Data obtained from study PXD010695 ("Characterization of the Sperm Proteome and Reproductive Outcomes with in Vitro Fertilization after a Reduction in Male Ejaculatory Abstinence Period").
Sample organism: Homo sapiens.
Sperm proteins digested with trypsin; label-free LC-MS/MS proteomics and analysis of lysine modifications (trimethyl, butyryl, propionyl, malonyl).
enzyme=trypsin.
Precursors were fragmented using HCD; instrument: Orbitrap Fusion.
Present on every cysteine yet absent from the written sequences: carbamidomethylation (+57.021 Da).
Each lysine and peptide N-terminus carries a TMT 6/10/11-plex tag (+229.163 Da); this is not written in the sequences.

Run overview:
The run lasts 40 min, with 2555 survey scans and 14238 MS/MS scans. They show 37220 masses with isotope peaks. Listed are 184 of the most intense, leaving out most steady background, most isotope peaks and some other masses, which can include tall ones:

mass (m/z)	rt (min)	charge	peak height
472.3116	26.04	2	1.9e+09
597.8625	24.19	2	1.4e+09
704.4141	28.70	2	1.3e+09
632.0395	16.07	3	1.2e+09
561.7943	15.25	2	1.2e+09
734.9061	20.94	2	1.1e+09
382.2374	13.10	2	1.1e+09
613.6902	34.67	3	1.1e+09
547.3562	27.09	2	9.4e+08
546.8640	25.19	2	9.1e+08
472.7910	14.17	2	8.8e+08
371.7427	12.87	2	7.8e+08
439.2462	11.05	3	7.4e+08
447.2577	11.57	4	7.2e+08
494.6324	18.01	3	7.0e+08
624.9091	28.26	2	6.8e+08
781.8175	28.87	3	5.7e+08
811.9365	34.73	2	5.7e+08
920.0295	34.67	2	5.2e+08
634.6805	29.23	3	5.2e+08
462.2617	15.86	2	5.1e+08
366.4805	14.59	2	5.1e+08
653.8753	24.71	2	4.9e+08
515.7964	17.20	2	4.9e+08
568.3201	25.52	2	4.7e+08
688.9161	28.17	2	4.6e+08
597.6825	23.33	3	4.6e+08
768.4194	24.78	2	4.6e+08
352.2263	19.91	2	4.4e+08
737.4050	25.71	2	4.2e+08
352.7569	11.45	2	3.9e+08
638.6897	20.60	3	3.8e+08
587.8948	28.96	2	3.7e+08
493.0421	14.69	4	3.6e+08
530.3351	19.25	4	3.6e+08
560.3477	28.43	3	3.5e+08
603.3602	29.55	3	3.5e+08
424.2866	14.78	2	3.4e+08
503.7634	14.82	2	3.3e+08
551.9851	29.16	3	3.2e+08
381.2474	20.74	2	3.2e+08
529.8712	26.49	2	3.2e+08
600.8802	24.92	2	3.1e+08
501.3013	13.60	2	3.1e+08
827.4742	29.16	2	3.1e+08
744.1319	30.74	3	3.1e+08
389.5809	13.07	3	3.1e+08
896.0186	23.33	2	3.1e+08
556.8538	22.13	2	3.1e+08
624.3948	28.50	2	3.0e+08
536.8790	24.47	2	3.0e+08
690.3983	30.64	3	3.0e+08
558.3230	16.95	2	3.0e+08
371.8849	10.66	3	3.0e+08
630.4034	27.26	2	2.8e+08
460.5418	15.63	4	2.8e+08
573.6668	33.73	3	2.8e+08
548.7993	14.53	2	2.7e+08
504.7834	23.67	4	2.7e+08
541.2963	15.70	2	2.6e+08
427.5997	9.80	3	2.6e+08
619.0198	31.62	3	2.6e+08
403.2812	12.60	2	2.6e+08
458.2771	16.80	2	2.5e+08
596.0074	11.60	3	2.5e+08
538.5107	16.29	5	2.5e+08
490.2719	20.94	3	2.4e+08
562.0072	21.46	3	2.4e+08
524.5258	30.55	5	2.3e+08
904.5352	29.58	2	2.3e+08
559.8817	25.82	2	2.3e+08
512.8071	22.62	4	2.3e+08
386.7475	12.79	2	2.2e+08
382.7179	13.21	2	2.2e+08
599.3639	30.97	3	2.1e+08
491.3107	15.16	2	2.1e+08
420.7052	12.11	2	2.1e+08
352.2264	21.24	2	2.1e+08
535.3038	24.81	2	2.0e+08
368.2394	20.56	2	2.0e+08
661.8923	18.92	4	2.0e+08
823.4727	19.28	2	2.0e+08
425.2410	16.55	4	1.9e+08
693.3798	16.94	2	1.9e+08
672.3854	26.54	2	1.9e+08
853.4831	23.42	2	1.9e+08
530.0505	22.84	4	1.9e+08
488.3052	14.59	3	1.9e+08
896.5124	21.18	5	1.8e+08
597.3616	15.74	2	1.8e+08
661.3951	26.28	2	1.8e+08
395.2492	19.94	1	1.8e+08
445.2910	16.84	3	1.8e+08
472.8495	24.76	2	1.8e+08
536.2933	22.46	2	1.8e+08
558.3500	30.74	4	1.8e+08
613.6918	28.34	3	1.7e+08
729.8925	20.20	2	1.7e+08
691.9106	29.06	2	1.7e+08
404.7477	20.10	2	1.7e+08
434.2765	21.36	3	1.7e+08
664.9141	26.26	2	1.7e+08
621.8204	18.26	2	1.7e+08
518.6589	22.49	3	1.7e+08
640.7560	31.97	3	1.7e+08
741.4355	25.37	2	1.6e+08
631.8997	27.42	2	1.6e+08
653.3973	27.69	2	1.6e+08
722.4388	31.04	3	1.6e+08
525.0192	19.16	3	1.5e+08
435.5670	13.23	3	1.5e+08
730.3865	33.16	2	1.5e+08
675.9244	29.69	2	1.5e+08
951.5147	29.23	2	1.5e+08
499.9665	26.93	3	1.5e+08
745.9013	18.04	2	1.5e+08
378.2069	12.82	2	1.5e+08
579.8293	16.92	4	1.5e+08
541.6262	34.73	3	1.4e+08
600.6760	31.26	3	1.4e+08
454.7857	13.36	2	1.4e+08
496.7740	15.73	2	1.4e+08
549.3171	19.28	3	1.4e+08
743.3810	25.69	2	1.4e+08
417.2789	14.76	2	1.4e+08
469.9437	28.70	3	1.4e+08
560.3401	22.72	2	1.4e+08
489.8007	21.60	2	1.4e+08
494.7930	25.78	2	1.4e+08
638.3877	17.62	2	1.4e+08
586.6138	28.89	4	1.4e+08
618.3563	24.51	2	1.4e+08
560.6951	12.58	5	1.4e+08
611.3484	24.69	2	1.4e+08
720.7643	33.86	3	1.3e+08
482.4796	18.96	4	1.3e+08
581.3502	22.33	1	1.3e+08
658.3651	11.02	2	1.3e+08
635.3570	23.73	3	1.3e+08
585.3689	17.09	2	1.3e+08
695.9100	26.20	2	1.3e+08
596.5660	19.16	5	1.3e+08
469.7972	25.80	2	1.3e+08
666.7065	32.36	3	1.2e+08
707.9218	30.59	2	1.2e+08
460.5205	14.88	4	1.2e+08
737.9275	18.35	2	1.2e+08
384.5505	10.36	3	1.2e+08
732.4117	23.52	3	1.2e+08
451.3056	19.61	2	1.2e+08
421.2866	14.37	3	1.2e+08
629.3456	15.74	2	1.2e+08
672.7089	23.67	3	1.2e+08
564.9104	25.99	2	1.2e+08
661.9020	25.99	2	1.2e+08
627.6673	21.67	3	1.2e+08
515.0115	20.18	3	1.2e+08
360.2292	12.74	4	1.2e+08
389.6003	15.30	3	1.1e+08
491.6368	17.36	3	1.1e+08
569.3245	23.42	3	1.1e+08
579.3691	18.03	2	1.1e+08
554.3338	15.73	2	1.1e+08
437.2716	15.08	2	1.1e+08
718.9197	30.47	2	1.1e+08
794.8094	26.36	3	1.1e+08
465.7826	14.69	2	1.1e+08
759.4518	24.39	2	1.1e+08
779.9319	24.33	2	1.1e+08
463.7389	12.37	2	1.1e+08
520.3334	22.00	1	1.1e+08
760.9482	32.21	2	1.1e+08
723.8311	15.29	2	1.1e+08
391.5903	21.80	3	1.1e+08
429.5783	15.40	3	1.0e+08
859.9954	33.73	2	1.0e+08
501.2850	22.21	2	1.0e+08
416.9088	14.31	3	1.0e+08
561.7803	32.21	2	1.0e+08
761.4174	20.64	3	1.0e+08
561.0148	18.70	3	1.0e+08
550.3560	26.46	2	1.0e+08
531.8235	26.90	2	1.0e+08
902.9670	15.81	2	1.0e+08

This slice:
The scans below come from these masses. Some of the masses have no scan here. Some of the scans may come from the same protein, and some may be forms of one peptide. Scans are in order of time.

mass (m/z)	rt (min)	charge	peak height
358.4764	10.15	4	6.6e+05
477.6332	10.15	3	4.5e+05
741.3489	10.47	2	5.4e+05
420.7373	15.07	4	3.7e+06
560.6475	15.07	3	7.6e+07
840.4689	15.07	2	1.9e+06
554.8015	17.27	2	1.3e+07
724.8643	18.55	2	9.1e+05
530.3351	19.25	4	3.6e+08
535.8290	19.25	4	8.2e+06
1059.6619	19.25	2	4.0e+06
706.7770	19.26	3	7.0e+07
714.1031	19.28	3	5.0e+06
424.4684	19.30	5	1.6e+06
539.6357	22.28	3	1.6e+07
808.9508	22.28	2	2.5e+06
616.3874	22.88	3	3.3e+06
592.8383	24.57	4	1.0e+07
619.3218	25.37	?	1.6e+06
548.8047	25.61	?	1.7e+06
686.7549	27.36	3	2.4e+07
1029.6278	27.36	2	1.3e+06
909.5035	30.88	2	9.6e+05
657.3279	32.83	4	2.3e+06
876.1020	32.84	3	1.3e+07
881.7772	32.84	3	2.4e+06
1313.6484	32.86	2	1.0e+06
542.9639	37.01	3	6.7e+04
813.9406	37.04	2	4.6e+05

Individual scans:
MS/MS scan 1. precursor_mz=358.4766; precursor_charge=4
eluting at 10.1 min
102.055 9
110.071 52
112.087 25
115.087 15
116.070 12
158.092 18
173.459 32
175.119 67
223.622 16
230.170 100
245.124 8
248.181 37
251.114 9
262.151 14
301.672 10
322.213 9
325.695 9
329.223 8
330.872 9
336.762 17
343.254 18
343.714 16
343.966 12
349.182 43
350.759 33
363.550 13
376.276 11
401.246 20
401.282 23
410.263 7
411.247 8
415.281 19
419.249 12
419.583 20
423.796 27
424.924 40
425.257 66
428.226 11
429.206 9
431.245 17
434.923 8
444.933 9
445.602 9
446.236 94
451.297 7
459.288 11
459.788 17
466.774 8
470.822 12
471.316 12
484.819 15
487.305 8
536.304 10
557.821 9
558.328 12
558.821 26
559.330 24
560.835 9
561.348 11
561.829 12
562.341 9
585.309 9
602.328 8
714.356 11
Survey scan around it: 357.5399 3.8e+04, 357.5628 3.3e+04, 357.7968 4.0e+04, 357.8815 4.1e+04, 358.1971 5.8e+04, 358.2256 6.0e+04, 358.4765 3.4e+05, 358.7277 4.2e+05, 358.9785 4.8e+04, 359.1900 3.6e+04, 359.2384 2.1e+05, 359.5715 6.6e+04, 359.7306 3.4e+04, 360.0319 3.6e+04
Call: LKERPSSR (99%)
Fragment annotation: 175.119 y(1); 262.151 y(2); 349.182 y(3); 446.236 y(4); 223.622 y(4)++; 301.672 y(5)++; 363.550 y(7)+++; 343.254 b(1); 350.759 b(2)++; 415.281 b(3)++; 329.223 b(4)+++; 158.092 y(1)-NH3; 245.124 y(2)-NH3; 428.226 y(4)-H2O; 429.206 y(4)-NH3; 585.309 y(5)-NH3; 714.356 y(6)-NH3; 536.304 y(7)-NH3++; 484.819 b(4)-NH3++; 102.055 imm E; 112.087 imm R-NH3; 230.170 whole tag

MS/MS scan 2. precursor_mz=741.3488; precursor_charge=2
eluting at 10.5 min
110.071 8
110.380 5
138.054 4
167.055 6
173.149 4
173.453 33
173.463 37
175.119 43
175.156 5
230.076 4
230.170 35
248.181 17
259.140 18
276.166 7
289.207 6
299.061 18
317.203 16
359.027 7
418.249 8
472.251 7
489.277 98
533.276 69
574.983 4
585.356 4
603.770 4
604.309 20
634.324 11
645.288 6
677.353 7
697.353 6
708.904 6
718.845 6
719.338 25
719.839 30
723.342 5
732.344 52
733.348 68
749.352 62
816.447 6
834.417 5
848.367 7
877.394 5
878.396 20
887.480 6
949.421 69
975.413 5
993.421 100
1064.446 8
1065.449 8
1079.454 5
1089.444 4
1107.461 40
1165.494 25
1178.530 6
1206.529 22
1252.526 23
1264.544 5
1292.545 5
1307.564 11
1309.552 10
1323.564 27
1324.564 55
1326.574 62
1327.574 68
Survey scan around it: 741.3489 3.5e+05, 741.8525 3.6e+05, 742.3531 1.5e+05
Call: STDTDEDNVTR (99%)
Fragment annotation: 175.119 y(1); 276.166 y(2); 489.277 y(4); 604.309 y(5); 733.348 y(6); 848.367 y(7); 949.421 y(8); 1064.446 y(9); 1165.494 y(10); 317.203 b(1); 418.249 b(2); 533.276 b(3); 634.324 b(4); 749.352 b(5); 878.396 b(6); 993.421 b(7); 1107.461 b(8); 1206.529 b(9); 259.140 y(2)-NH3; 472.251 y(4)-NH3; 975.413 b(7)-H2O; 1089.444 b(8)-H2O; 289.207 a(1); 1178.530 a(9); 732.344 p-H2O++; 230.076 DN internal; 230.170 whole tag; 1065.449 y(9) 13C

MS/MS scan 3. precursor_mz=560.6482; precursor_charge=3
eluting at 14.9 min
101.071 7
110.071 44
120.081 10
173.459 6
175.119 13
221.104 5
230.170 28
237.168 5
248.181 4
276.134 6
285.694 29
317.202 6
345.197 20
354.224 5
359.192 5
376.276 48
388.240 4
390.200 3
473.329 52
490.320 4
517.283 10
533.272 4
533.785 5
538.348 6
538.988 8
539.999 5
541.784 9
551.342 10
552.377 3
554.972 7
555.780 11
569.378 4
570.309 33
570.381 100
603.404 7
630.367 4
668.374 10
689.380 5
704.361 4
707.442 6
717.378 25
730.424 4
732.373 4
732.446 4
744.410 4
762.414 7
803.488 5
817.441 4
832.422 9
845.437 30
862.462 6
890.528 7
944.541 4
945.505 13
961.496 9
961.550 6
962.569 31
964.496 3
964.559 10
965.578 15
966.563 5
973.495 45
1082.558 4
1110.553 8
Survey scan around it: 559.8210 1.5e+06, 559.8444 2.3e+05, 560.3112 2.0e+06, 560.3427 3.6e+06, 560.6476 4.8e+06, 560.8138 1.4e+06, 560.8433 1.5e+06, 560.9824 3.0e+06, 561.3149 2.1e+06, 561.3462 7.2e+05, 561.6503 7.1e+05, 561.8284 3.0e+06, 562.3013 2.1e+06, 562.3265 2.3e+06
Call: DPQFQQHPPK (99%)
Fragment annotation: 376.276 y(1); 473.329 y(2); 237.168 y(2)++; 570.381 y(3); 285.694 y(3)++; 707.442 y(4); 354.224 y(4)++; 668.374 y(9)++; 345.197 b(1); 570.309 b(3); 717.378 b(4); 845.437 b(5); 973.495 b(6); 1110.553 b(7); 555.780 b(7)++; 317.202 a(1); 689.380 a(4); 817.441 a(5); 945.505 a(6); 1082.558 a(7); 554.972 p-NH3+++; 276.134 QF internal; 101.071 imm Q; 110.071 imm H; 120.081 imm F; 230.170 whole tag

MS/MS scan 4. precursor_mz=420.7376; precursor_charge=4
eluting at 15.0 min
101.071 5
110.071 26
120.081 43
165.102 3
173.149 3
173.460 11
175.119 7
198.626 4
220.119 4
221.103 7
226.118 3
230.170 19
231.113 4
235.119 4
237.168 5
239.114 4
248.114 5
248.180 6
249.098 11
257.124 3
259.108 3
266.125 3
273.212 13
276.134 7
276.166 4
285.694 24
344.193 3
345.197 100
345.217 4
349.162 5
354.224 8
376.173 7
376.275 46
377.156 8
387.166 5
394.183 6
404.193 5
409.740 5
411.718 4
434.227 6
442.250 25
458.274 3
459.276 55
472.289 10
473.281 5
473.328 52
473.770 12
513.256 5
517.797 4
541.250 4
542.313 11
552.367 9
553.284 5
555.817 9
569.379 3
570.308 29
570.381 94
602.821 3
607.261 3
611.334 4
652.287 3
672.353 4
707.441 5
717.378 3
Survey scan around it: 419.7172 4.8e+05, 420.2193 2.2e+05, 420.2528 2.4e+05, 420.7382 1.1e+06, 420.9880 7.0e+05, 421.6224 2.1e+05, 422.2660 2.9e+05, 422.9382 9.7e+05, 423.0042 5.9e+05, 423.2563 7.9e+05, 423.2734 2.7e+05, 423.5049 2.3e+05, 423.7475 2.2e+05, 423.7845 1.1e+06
The same neutral mass as scan 3, in a different charge state and at about the same time. Shared peaks include scan 3's b(4), y(1), y(2), y(2)++, y(3), y(3)++, y(4) and y(4)++.
Call: DPQFQQHPPK (99%)
Fragment annotation: 376.275 y(1); 473.328 y(2); 237.168 y(2)++; 570.381 y(3); 285.694 y(3)++; 707.441 y(4); 354.224 y(4)++; 555.817 y(7)++; 345.197 b(1); 442.250 b(2); 570.308 b(3); 717.378 b(4); 552.367 y(3)-H2O; 409.740 y(5)-NH3++; 473.770 y(6)-NH3++; 611.334 y(8)-NH3++; 553.284 b(3)-NH3; 542.313 a(3); 226.118 PQ internal; 235.119 HP internal; 257.124 QQ internal; 266.125 QH internal; 276.134 QF internal; 394.183 QQH internal; 404.193 QFQ internal; 541.250 FQQH internal; 101.071 imm Q; 110.071 imm H; 120.081 imm F; 230.170 whole tag

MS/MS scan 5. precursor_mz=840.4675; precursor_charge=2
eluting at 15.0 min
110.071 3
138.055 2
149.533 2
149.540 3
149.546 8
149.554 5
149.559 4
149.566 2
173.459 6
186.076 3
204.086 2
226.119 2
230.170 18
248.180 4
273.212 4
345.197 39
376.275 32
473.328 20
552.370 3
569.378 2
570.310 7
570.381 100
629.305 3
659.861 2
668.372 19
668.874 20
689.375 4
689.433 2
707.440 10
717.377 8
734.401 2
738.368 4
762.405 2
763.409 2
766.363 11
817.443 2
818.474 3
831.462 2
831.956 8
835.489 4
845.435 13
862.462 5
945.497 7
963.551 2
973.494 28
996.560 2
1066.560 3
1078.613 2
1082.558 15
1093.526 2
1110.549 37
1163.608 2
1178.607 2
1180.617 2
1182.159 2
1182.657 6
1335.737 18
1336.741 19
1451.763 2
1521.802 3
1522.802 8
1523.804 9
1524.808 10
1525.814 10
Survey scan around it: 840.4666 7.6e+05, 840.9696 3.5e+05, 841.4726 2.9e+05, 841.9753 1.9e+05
Same neutral mass as scan 4, at another charge and at about the same time. Recurring here: scan 4's b(1), b(3), b(4), y(1), y(2), y(3) and y(4).
Call: DPQFQQHPPK (99%)
Fragment annotation: 376.275 y(1); 473.328 y(2); 570.381 y(3); 707.440 y(4); 963.551 y(6); 1335.737 y(9); 668.372 y(9)++; 345.197 b(1); 570.310 b(3); 717.377 b(4); 845.435 b(5); 973.494 b(6); 1110.549 b(7); 552.370 y(3)-H2O; 689.433 y(4)-H2O; 818.474 y(5)-NH3; 659.861 y(9)-NH3++; 1093.526 b(7)-NH3; 817.443 a(5); 945.497 a(6); 1082.558 a(7); 831.462 p-H2O++; 831.956 p-NH3++; 226.119 PQ internal; 629.305 PQFQQ internal; 766.363 PQFQQH internal; 110.071 imm H; 230.170 whole tag; 668.874 y(9)++ 13C; 1336.741 y(9) 13C

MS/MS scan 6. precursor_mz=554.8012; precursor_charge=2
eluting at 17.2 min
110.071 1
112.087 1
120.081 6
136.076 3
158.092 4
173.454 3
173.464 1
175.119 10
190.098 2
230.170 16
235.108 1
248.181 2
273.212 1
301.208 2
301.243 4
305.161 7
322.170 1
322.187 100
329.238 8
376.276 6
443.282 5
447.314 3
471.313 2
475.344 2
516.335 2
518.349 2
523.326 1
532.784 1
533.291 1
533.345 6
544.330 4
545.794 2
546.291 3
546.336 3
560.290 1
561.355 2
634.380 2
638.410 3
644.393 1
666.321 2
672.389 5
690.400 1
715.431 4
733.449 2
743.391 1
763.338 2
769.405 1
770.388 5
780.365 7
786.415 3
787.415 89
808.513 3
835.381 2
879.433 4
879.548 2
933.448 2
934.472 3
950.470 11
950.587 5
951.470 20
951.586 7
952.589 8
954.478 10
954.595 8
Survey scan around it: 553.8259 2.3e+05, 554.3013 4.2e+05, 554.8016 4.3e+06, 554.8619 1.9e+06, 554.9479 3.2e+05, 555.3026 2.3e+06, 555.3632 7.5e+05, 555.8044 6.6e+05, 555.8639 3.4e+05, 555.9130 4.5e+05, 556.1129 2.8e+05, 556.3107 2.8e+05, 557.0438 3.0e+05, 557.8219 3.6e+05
Call: VNTQDFR (99%)
Fragment annotation: 175.119 y(1); 322.187 y(2); 666.321 y(5); 780.365 y(6); 329.238 b(1); 443.282 b(2); 544.330 b(3); 672.389 b(4); 787.415 b(5); 158.092 y(1)-NH3; 305.161 y(2)-NH3; 763.338 y(6)-NH3; 769.405 b(5)-H2O; 770.388 b(5)-NH3; 301.243 a(1); 516.335 a(3); 644.393 a(4); 545.794 p-H2O++; 546.291 p-NH3++; 112.087 imm R-NH3; 120.081 imm F; 230.170 whole tag

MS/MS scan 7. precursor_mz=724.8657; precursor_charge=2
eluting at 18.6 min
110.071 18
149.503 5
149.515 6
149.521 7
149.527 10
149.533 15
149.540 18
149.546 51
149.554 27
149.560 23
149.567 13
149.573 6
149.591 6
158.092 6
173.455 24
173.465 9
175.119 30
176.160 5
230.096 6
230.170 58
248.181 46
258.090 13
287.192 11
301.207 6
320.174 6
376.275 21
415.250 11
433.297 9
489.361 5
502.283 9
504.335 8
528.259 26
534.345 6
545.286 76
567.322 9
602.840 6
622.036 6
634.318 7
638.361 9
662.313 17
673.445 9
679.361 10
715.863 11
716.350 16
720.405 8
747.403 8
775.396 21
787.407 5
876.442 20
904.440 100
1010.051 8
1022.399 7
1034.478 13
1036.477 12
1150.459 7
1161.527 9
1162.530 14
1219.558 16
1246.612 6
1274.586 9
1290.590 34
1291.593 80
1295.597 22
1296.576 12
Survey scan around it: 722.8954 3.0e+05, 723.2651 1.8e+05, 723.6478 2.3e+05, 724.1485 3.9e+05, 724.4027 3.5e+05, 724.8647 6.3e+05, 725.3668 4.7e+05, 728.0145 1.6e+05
Call: GQSCLEPCLR (99%)
Fragment annotation: 175.119 y(1); 545.286 y(4); 787.407 y(6); 1034.478 y(8); 1162.530 y(9); 287.192 b(1); 415.250 b(2); 502.283 b(3); 662.313 b(4); 775.396 b(5); 904.440 b(6); 1161.527 b(8); 158.092 y(1)-NH3; 528.259 y(4)-NH3; 634.318 a(4); 747.403 a(5); 876.442 a(6); 715.863 p-H2O++; 716.350 p-NH3++; 230.170 whole tag

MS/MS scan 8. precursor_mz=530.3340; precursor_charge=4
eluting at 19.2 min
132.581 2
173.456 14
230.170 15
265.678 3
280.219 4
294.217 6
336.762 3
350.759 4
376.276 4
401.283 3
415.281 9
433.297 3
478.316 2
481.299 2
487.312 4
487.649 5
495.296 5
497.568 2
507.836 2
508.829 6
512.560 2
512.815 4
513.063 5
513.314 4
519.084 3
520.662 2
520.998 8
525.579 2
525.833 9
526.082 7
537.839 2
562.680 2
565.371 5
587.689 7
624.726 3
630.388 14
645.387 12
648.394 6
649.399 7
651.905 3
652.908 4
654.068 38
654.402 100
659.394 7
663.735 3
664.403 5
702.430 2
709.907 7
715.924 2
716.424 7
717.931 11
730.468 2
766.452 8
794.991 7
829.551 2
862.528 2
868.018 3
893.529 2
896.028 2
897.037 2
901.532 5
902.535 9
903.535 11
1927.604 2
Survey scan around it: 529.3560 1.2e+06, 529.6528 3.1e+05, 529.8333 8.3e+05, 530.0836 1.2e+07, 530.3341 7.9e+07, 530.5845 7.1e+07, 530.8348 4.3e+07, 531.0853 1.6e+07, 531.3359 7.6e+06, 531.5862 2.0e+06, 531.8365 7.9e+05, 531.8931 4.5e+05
Call: KLECLKEPGK (99%)
Fragment annotation: 376.276 y(1); 433.297 y(2); 265.678 y(3)++; 659.394 y(4); 508.829 y(5)++; 565.371 y(6)++; 645.387 y(7)++; 709.907 y(8)++; 766.452 y(9)++; 294.217 b(1)++; 350.759 b(2)++; 829.551 b(3); 415.281 b(3)++; 495.296 b(4)++; 730.468 b(6)++; 487.312 b(6)+++; 794.991 b(7)++; 562.680 b(8)+++; 525.833 p-H2O++++; 526.082 p-NH3++++; 230.170 whole tag; 487.649 b(6)+++ 13C

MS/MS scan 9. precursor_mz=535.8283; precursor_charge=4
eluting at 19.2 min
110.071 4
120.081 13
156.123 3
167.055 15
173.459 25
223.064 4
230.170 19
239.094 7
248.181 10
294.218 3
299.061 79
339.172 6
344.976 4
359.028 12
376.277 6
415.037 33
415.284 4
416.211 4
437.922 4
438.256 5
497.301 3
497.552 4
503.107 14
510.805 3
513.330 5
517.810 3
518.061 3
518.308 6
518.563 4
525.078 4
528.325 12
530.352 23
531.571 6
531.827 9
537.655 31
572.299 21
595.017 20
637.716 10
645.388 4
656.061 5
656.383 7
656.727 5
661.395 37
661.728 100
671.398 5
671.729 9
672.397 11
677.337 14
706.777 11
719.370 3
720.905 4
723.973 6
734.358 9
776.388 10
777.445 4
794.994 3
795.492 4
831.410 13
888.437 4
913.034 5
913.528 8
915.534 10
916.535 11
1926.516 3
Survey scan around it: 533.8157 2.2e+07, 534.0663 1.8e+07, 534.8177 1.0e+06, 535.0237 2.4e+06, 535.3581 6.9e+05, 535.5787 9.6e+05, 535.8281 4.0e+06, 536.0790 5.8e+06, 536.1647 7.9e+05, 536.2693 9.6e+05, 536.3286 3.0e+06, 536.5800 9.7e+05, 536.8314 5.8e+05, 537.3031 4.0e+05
Call: not identified

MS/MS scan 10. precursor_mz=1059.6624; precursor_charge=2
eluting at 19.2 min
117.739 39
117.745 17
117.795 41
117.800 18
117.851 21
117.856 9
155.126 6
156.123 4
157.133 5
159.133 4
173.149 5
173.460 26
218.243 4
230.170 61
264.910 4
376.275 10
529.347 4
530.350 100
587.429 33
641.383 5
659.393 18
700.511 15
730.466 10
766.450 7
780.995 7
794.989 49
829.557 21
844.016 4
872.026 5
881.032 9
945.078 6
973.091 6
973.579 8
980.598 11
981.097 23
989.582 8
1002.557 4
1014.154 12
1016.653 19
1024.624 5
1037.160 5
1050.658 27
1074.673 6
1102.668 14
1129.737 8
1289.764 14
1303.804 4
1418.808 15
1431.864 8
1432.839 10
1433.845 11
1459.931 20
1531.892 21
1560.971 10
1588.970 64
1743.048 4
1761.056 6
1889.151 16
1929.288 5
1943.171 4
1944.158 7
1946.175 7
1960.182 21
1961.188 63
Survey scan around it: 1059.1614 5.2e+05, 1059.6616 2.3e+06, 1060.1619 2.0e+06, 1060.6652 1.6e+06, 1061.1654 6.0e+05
Same neutral mass as scan 8, at another charge and at about the same time. The peaks in common include that scan's b(3), b(6)++, b(7)++, y(1), y(4) and y(9)++.
Call: KLECLKEPGK (99%)
Fragment annotation: 376.275 y(1); 530.350 y(3); 659.393 y(4); 1016.653 y(5); 1129.737 y(6); 1289.764 y(7); 1418.808 y(8); 1531.892 y(9); 766.450 y(9)++; 587.429 b(1); 700.511 b(2); 829.557 b(3); 989.582 b(4); 1102.668 b(5); 1459.931 b(6); 730.466 b(6)++; 1588.970 b(7); 794.989 b(7)++; 1743.048 b(9); 872.026 b(9)++; 641.383 y(4)-H2O; 1074.673 a(5); 1560.971 a(7); 1050.658 p-H2O++; 230.170 whole tag

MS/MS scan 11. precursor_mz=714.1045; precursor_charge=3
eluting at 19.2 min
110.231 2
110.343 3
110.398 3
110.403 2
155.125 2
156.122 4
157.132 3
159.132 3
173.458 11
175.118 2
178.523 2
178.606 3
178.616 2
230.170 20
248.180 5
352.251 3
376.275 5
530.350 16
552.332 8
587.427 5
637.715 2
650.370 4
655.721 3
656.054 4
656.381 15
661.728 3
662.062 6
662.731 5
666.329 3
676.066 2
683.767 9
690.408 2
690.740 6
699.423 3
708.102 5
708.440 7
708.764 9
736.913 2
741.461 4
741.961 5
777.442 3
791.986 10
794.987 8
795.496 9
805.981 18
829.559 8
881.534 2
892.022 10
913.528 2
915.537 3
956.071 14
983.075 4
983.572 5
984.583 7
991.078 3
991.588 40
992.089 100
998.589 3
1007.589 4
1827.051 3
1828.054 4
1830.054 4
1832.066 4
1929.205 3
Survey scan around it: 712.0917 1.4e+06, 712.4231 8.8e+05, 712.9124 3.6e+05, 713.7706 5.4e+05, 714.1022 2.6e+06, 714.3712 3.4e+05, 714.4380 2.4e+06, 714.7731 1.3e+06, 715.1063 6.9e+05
Call: KLECLKEPGK and a sodium ion in place of a proton (+21.982 Da), position not fixed by the fragments (30%)
Fragment annotation: 376.275 y(1); 530.350 y(3); 656.381 y(7)++; 777.442 y(9)++; 587.427 b(1); 829.559 b(3); 805.981 b(7)++; 708.102 p-H2O+++; 708.440 p-NH3+++; 230.170 whole tag

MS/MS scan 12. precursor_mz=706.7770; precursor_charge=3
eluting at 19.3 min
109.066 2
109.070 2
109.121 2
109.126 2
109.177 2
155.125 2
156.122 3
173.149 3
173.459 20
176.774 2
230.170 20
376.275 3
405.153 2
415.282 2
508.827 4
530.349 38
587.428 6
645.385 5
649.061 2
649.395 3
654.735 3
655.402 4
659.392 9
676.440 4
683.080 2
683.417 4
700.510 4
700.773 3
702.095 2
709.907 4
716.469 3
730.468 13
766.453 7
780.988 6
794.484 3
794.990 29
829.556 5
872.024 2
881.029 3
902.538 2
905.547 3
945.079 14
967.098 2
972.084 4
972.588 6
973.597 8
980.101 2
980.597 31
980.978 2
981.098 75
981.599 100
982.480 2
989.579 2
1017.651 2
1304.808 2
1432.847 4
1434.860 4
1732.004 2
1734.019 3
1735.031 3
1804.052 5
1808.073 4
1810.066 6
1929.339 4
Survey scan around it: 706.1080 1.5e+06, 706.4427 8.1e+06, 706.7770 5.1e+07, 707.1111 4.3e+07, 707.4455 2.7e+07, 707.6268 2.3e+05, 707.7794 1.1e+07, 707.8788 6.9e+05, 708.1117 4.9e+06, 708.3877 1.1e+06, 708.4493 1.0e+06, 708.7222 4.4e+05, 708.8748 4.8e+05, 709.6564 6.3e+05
Same neutral mass as scan 10, in a different charge state and at about the same time. Shared peaks include scan 10's b(4), b(6)++, b(7)++, b(9)++, y(1), y(3), y(4) and y(9)++.
Call: KLECLKEPGK (99%)
Fragment annotation: 376.275 y(1); 530.349 y(3); 659.392 y(4); 508.827 y(5)++; 645.385 y(7)++; 709.907 y(8)++; 766.453 y(9)++; 587.428 b(1); 700.510 b(2); 829.556 b(3); 415.282 b(3)++; 989.579 b(4); 730.468 b(6)++; 794.990 b(7)++; 872.024 b(9)++; 700.773 p-H2O+++; 230.170 whole tag

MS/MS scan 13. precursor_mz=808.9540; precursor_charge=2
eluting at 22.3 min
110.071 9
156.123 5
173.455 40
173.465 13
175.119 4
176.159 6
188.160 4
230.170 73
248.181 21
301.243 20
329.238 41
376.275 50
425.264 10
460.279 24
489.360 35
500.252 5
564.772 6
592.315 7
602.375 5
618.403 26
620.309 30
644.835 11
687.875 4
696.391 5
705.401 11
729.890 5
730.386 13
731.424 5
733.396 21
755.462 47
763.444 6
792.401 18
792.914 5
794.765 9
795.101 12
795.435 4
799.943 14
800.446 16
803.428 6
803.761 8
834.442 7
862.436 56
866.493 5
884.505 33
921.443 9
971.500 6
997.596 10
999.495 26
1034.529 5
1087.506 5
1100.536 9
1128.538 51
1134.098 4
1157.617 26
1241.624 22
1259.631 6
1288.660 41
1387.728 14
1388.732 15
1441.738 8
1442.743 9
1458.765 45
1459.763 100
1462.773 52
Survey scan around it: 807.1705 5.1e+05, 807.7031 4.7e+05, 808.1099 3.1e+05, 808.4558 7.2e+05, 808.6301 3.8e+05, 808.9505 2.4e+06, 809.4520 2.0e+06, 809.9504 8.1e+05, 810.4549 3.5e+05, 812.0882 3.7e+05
Call: VMCIEHEIK (90%)
Fragment annotation: 376.275 y(1); 489.360 y(2); 618.403 y(3); 755.462 y(4); 884.505 y(5); 997.596 y(6); 1157.617 y(7); 1288.660 y(8); 644.835 y(8)++; 329.238 b(1); 460.279 b(2); 620.309 b(3); 733.396 b(4); 862.436 b(5); 999.495 b(6); 500.252 b(6)++; 1128.538 b(7); 564.772 b(7)++; 1241.624 b(8); 866.493 y(5)-H2O; 301.243 a(1); 592.315 a(3); 705.401 a(4); 834.442 a(5); 971.500 a(6); 1100.536 a(7); 799.943 p-H2O++; 110.071 imm H; 230.170 whole tag; 800.446 p-H2O++ 13C

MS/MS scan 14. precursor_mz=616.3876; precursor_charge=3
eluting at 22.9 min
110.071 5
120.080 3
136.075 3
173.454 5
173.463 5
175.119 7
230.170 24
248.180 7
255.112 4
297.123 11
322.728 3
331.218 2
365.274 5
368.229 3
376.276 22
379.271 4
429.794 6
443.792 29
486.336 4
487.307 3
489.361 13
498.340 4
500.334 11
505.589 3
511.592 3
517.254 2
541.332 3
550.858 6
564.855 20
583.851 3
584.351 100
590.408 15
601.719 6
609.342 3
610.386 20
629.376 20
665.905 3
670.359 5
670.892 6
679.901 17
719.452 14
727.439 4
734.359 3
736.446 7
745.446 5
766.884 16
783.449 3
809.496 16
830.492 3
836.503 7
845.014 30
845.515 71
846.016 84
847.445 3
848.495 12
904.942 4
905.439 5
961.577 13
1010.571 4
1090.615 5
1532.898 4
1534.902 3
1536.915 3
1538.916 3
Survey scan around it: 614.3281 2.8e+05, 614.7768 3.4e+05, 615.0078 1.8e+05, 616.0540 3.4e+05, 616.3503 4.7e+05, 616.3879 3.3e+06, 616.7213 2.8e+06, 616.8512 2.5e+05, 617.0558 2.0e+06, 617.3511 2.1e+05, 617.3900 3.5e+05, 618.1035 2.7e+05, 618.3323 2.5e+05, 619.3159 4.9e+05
Call: GKIELEETIK (99%)
Fragment annotation: 376.276 y(1); 489.361 y(2); 590.408 y(3); 719.452 y(4); 848.495 y(5); 961.577 y(6); 1090.615 y(7); 322.728 b(2)++; 379.271 b(3)++; 443.792 b(4)++; 500.334 b(5)++; 564.855 b(6)++; 629.376 b(7)++; 679.901 b(8)++; 736.446 b(9)++; 670.892 b(8)-H2O++; 727.439 b(9)-H2O++; 610.386 p-H2O+++; 230.170 whole tag

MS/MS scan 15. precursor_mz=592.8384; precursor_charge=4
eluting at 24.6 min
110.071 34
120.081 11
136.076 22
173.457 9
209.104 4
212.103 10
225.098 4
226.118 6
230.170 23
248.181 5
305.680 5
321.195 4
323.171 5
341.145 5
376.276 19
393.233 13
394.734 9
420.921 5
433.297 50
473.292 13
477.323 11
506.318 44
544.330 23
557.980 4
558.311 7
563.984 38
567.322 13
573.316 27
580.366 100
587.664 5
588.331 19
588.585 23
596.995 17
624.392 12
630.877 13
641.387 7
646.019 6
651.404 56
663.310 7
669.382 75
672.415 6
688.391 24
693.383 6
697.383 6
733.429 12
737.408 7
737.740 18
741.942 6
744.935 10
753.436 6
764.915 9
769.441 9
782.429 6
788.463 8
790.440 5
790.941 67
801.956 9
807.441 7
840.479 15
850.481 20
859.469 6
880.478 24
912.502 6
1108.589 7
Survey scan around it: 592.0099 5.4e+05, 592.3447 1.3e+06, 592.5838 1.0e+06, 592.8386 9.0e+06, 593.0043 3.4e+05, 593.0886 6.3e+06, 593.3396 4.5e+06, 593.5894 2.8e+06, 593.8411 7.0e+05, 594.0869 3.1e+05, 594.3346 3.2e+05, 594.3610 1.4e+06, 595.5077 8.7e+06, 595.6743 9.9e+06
Call: YLYPNIDKDHAFGK (99%)
Fragment annotation: 376.276 y(1); 433.297 y(2); 580.366 y(3); 651.404 y(4); 788.463 y(5); 394.734 y(5)++; 630.877 y(7)++; 420.921 y(7)+++; 688.391 y(8)++; 744.935 y(9)++; 801.956 y(10)++; 850.481 y(11)++; 567.322 y(11)+++; 393.233 b(1); 506.318 b(2); 669.382 b(3); 880.478 b(5); 1108.589 b(7); 733.429 b(8)++; 790.941 b(9)++; 859.469 b(10)++; 573.316 b(10)+++; 596.995 b(11)+++; 646.019 b(12)+++; 782.429 b(9)-NH3++; 641.387 a(3); 588.331 p-H2O++++; 588.585 p-NH3++++; 209.104 HA internal; 212.103 PN internal; 473.292 DK internal; 912.502 PNIDKD internal; 110.071 imm H; 120.081 imm F; 136.076 imm Y; 230.170 whole tag

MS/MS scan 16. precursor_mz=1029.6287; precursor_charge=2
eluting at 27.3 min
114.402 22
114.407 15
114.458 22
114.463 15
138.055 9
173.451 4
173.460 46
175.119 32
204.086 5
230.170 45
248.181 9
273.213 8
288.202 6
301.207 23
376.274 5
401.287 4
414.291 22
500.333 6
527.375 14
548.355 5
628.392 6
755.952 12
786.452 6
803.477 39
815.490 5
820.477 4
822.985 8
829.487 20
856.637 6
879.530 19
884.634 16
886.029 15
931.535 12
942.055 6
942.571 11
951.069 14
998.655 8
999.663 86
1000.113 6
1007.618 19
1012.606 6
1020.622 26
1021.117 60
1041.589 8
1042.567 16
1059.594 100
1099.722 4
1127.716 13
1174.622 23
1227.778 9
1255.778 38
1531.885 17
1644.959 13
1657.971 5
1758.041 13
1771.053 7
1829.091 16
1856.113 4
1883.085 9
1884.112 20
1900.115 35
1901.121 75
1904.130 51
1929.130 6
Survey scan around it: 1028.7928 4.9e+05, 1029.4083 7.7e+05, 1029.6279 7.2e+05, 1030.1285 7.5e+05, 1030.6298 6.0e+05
Call: ALLKDQQPGTFLLR (99%)
Fragment annotation: 175.119 y(1); 288.202 y(2); 401.287 y(3); 548.355 y(4); 803.477 y(7); 931.535 y(8); 1059.594 y(9); 1174.622 y(10); 1531.885 y(11); 1644.959 y(12); 822.985 y(12)++; 1758.041 y(13); 879.530 y(13)++; 301.207 b(1); 414.291 b(2); 527.375 b(3); 884.634 b(4); 999.663 b(5); 1127.716 b(6); 1255.778 b(7); 628.392 b(7)++; 755.952 b(10)++; 1657.971 b(11); 829.487 b(11)++; 1771.053 b(12); 886.029 b(12)++; 942.571 b(13)++; 786.452 y(7)-NH3; 1041.589 y(9)-H2O; 1042.567 y(9)-NH3; 820.477 b(11)-H2O++; 273.213 a(1); 856.637 a(4); 1099.722 a(6); 1227.778 a(7); 1020.622 p-H2O++; 1021.117 p-NH3++; 230.170 whole tag

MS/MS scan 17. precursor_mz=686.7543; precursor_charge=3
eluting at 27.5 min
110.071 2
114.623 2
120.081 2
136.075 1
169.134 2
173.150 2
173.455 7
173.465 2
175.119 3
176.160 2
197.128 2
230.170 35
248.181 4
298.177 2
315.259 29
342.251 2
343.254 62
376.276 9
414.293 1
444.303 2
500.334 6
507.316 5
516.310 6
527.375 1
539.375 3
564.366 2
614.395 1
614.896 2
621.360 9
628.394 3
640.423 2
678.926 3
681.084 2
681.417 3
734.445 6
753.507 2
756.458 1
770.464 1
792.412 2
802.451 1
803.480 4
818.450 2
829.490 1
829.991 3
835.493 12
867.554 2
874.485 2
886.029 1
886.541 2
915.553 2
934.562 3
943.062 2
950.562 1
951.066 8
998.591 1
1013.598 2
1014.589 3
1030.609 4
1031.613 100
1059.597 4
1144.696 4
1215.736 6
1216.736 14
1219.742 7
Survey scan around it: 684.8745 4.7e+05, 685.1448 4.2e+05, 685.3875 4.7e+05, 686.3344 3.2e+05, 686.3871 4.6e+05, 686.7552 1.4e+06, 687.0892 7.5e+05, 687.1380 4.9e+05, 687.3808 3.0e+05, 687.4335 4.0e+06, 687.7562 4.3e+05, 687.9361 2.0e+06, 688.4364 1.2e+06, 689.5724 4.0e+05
The same neutral mass as scan 16, at another charge and at about the same time. Shared peaks include scan 16's b(2), b(3), b(7)++, b(11)++, b(12)++, y(1), y(7) and y(9).
Call: ALLKDQQPGTFLLR (90%)
Fragment annotation: 175.119 y(1); 803.480 y(7); 1059.597 y(9); 414.293 b(2); 527.375 b(3); 500.334 b(5)++; 564.366 b(6)++; 628.394 b(7)++; 829.490 b(11)++; 886.029 b(12)++; 681.084 p-NH3+++; 120.081 imm F; 230.170 whole tag; 681.417 p-NH3+++ 13C; 829.991 b(11)++ 13C

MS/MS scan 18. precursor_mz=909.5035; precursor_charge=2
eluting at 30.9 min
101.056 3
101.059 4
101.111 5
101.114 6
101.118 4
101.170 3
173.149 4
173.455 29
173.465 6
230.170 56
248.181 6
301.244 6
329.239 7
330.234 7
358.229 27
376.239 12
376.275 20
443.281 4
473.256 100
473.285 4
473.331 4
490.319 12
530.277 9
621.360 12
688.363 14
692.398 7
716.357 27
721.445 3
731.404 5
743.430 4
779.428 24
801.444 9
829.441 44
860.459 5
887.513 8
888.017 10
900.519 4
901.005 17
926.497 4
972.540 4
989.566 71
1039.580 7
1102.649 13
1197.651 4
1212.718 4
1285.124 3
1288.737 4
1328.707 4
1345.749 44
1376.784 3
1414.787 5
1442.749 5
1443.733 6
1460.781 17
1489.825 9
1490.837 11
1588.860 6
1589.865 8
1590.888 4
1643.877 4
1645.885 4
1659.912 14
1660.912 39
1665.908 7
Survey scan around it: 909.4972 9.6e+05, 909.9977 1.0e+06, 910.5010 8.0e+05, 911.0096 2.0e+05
Call: QN[+0.9840]GWLPISAMNK (99%)
Fragment annotation: 376.275 y(1); 490.319 y(2); 621.360 y(3); 692.398 y(4); 779.428 y(5); 989.566 y(7); 1102.649 y(8); 1288.737 y(9); 1345.749 y(10); 1460.781 y(11); 358.229 b(1); 473.256 b(2); 530.277 b(3); 716.357 b(4); 829.441 b(5); 926.497 b(6); 1039.580 b(7); 1197.651 b(9); 972.540 y(7)-NH3; 330.234 a(1); 688.363 a(4); 801.444 a(5); 230.170 whole tag

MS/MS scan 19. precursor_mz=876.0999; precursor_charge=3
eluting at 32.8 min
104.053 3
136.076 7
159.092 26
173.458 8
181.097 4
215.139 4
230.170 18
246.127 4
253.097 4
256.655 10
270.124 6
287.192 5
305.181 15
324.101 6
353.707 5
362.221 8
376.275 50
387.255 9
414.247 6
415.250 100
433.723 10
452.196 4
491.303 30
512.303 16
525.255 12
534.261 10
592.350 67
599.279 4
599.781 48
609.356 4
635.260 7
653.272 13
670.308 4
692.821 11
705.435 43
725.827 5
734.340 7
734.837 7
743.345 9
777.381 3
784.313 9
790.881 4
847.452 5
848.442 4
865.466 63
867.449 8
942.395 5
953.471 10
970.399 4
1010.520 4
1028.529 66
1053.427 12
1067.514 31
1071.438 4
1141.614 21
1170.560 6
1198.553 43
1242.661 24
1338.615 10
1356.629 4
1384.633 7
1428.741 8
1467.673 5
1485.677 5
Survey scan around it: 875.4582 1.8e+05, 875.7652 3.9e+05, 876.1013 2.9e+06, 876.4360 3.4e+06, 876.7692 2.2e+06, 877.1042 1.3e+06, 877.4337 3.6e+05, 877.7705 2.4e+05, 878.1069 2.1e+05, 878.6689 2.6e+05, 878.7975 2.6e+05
Call: GQPPPCSNMWTLYCLTDK (99%)
Fragment annotation: 376.275 y(1); 491.303 y(2); 592.350 y(3); 705.435 y(4); 865.466 y(5); 1028.529 y(6); 1141.614 y(7); 1242.661 y(8); 1428.741 y(9); 1170.560 y(17)++; 287.192 b(1); 415.250 b(2); 512.303 b(3); 609.356 b(4); 953.471 b(7); 1067.514 b(8); 1198.553 b(9); 1384.633 b(10); 1485.677 b(11); 847.452 y(5)-H2O; 1010.520 y(6)-H2O; 1467.673 b(11)-H2O; 387.255 a(2); 215.139 TL internal; 324.101 YC internal; 452.196 PPPC internal; 653.272 PPPCSN internal; 104.053 imm M; 136.076 imm Y; 159.092 imm W; 230.170 whole tag

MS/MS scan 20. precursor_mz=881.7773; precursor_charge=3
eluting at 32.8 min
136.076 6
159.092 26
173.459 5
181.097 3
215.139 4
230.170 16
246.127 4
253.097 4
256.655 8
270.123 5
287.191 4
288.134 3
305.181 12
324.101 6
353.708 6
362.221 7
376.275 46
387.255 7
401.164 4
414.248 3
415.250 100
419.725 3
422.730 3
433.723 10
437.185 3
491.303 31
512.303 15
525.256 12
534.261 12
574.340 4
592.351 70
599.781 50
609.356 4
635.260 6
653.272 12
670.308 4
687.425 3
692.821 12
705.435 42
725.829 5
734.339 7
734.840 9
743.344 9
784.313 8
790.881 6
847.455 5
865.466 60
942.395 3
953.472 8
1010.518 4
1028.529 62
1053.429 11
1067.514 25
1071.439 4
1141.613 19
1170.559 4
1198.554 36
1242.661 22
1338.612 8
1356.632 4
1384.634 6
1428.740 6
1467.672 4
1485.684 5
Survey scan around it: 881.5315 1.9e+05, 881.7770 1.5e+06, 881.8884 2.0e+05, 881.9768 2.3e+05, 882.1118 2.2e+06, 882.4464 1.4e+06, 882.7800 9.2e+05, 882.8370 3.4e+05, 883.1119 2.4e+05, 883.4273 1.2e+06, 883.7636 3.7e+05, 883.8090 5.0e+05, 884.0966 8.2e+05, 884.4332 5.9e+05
Call: GQPPPCSNMW[+15.9949]TLYCLTDK with an M+1 precursor (75%) or GQPPPCSNM[+15.9949]WTLYCLTDK with an M+1 precursor (15%)
These differ only in where the modification sits.
Fragment annotation for the leading candidate: 376.275 y(1); 491.303 y(2); 592.351 y(3); 705.435 y(4); 865.466 y(5); 1028.529 y(6); 1141.613 y(7); 1242.661 y(8); 287.191 b(1); 415.250 b(2); 512.303 b(3); 609.356 b(4); 953.472 b(7); 1067.514 b(8); 1198.554 b(9); 574.340 y(3)-H2O; 687.425 y(4)-H2O; 847.455 y(5)-H2O; 1010.518 y(6)-H2O; 387.255 a(2); 1170.559 a(9); 215.139 TL internal; 324.101 YC internal; 437.185 LYC internal; 653.272 PPPCSN internal; 136.076 imm Y; 159.092 imm W; 230.170 whole tag

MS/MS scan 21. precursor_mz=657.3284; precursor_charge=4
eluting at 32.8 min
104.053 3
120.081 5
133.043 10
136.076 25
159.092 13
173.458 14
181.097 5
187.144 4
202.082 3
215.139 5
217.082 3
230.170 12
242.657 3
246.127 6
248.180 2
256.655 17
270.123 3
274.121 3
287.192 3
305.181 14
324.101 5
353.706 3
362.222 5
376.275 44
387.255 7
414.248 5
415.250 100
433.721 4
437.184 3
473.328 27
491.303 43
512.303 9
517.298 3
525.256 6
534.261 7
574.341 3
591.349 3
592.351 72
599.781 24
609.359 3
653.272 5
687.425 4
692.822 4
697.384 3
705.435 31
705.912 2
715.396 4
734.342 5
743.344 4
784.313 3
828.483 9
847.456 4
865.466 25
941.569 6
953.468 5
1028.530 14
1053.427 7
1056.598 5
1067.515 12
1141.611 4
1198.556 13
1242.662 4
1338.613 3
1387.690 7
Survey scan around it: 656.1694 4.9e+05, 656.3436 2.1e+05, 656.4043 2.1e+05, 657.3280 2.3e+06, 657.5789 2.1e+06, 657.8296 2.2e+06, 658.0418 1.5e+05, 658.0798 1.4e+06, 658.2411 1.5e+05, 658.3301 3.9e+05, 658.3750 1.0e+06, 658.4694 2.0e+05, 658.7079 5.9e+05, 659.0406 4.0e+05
Same neutral mass as scan 19, at another charge and at about the same time. Shared peaks include that scan's y(1), y(2), y(3), y(4), y(5), y(6), y(7) and y(8).
Call: GQPPPCSNMWTLYCLTDK (99%)
Fragment annotation: 376.275 y(1); 491.303 y(2); 592.351 y(3); 705.435 y(4); 865.466 y(5); 1028.530 y(6); 1141.611 y(7); 1242.662 y(8); 287.192 b(1); 415.250 b(2); 512.303 b(3); 609.359 b(4); 953.468 b(7); 1067.515 b(8); 1198.556 b(9); 574.341 y(3)-H2O; 687.425 y(4)-H2O; 847.456 y(5)-H2O; 591.349 b(4)-H2O; 387.255 a(2); 187.144 TL-CO internal; 202.082 SN internal; 215.139 TL internal; 217.082 TD internal; 246.127 CL-CO internal; 274.121 CL internal; 324.101 YC internal; 437.184 LYC internal; 653.272 PPPCSN internal; 104.053 imm M; 133.043 imm C(cam); 136.076 imm Y; 159.092 imm W; 230.170 whole tag

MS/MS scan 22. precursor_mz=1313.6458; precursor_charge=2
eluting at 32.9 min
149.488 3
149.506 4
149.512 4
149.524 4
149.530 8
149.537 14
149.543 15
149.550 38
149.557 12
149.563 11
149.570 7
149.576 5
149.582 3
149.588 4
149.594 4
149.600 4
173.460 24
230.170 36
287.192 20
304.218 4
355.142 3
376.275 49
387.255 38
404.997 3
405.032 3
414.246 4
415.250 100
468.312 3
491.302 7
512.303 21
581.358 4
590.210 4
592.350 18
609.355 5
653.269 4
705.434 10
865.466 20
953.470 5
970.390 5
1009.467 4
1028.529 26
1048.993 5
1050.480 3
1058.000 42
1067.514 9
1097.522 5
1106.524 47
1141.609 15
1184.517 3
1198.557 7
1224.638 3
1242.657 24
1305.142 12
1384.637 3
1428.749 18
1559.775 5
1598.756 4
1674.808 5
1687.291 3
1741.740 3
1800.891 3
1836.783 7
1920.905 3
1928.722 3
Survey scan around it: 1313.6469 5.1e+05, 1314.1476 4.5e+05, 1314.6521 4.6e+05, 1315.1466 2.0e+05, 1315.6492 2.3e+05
Same neutral mass as scan 19, at another charge and at about the same time. Recurring here: that scan's y(2), y(3), y(4), y(5), y(6), y(7), y(8) and y(9).
Call: GQPPPCSNMWTLYCLTDK (99%)
Fragment annotation: 376.275 y(1); 491.302 y(2); 592.350 y(3); 705.434 y(4); 865.466 y(5); 1028.529 y(6); 1141.609 y(7); 1242.657 y(8); 1428.749 y(9); 1559.775 y(10); 1009.467 y(14)++; 1058.000 y(15)++; 1106.524 y(16)++; 287.192 b(1); 415.250 b(2); 512.303 b(3); 609.355 b(4); 953.470 b(7); 1067.514 b(8); 1198.557 b(9); 1384.637 b(10); 1598.756 b(12); 1224.638 y(8)-H2O; 1048.993 y(15)-H2O++; 1097.522 y(16)-H2O++; 1050.480 b(8)-NH3; 387.255 a(2); 581.358 a(4); 1305.142 p-NH3++; 355.142 PPC internal; 653.269 PPPCSN internal; 230.170 whole tag

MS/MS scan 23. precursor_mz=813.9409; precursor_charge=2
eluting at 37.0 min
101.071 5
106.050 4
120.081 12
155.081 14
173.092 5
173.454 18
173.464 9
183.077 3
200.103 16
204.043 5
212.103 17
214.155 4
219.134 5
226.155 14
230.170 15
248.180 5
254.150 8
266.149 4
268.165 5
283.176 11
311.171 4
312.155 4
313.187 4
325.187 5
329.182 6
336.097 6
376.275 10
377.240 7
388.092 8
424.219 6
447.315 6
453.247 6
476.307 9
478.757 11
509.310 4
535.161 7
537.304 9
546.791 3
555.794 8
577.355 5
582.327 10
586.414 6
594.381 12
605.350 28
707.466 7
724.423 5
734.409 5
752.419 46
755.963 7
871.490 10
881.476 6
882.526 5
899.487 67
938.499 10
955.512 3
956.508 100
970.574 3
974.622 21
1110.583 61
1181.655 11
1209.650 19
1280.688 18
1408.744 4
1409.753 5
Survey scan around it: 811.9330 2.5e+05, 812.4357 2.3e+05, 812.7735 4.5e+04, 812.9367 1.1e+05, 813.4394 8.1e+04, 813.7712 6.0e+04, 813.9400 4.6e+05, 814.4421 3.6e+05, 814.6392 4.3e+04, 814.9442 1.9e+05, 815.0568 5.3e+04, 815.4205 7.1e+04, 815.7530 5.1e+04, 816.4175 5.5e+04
Call: FVEFFGPGVAQLS (99%)
Fragment annotation: 106.050 y(1); 219.134 y(2); 377.240 b(1); 476.307 b(2); 605.350 b(3); 752.419 b(4); 899.487 b(5); 956.508 b(6); 1110.583 b(8); 1209.650 b(9); 1280.688 b(10); 1408.744 b(11); 329.182 y(3)-H2O; 734.409 b(4)-H2O; 881.476 b(5)-H2O; 938.499 b(6)-H2O; 577.355 a(3); 724.423 a(4); 871.490 a(5); 1181.655 a(9); 155.081 GP internal; 200.103 AQ internal; 212.103 GPG internal; 254.150 PGV internal; 311.171 GPGV internal; 313.187 AQL internal; 325.187 PGVA internal; 453.247 PGVAQ internal; 101.071 imm Q; 120.081 imm F; 230.170 whole tag; 1409.753 b(11) 13C

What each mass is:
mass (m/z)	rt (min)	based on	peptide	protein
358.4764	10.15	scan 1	LKERPSSR	TJP2
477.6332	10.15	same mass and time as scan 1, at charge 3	LKERPSSR	TJP2
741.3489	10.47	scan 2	STDTDEDNVTR	CABYR (or a close relative)
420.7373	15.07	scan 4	DPQFQQHPPK	CABYR
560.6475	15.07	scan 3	DPQFQQHPPK	CABYR
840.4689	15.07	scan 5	DPQFQQHPPK	CABYR
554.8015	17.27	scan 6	VNTQDFR	TJP2
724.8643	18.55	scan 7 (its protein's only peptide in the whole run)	GQSCLEPCLR	WDR59 (rests on one peptide)
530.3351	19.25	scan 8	KLECLKEPGK	CABYR (or a close relative)
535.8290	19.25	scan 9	no label	-
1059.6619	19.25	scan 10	KLECLKEPGK	CABYR (or a close relative)
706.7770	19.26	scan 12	KLECLKEPGK	CABYR (or a close relative)
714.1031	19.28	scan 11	KLECLKEPGK + a sodium ion in place of a proton (+21.982 Da) (site open) (only a guess)	CABYR (or a close relative), if the peptide is right
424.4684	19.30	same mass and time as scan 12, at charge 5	KLECLKEPGK	CABYR (or a close relative)
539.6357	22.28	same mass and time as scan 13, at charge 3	VMCIEHEIK	STAT1
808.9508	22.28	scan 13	VMCIEHEIK	STAT1
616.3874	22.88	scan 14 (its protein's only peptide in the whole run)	GKIELEETIK	NDUFA6 (rests on one peptide)
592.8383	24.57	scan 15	YLYPNIDKDHAFGK	STAT1
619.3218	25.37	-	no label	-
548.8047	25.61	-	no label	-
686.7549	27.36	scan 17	ALLKDQQPGTFLLR	STAT1
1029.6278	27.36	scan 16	ALLKDQQPGTFLLR	STAT1
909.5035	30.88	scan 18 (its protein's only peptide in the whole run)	QN[+0.9840]GWLPISAMNK	NDUFV2 (rests on one peptide)
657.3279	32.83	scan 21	GQPPPCSNMWTLYCLTDK	CABYR
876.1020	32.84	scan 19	GQPPPCSNMWTLYCLTDK	CABYR
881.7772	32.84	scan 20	GQPPPCSNMW[+15.9949]TLYCLTDK with an M+1 precursor (site uncertain)	CABYR
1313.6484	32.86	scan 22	GQPPPCSNMWTLYCLTDK	CABYR
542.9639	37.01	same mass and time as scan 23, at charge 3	FVEFFGPGVAQLS	ACO1
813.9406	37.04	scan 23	FVEFFGPGVAQLS	ACO1

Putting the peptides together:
- Scans 1 and 6: 2 peptides of Tight junction protein 2 (TJP2, Q9UDY2). These scans cover residues 435-442 and 558-564 of its 1190 residues.
- Scans 2, 3, 4, 5, 8, 10, 12, 19, 20, 21 and 22: 4 peptides of Isoform 3 of Calcium-binding tyrosine phosphorylation-regulated protein (CABYR, O75952-3). These scans cover residues 79-88, 102-112, 188-205 and 232-241 of its 379 residues. 2 of the peptides could also come from a close relative. Scan 11 may belong here too.
- Scans 13, 15, 16 and 17: 3 peptides of Signal transducer and activator of transcription 1-alpha/beta (STAT1, P42224). These scans cover residues 153-161, 589-602 and 666-679 of its 750 residues.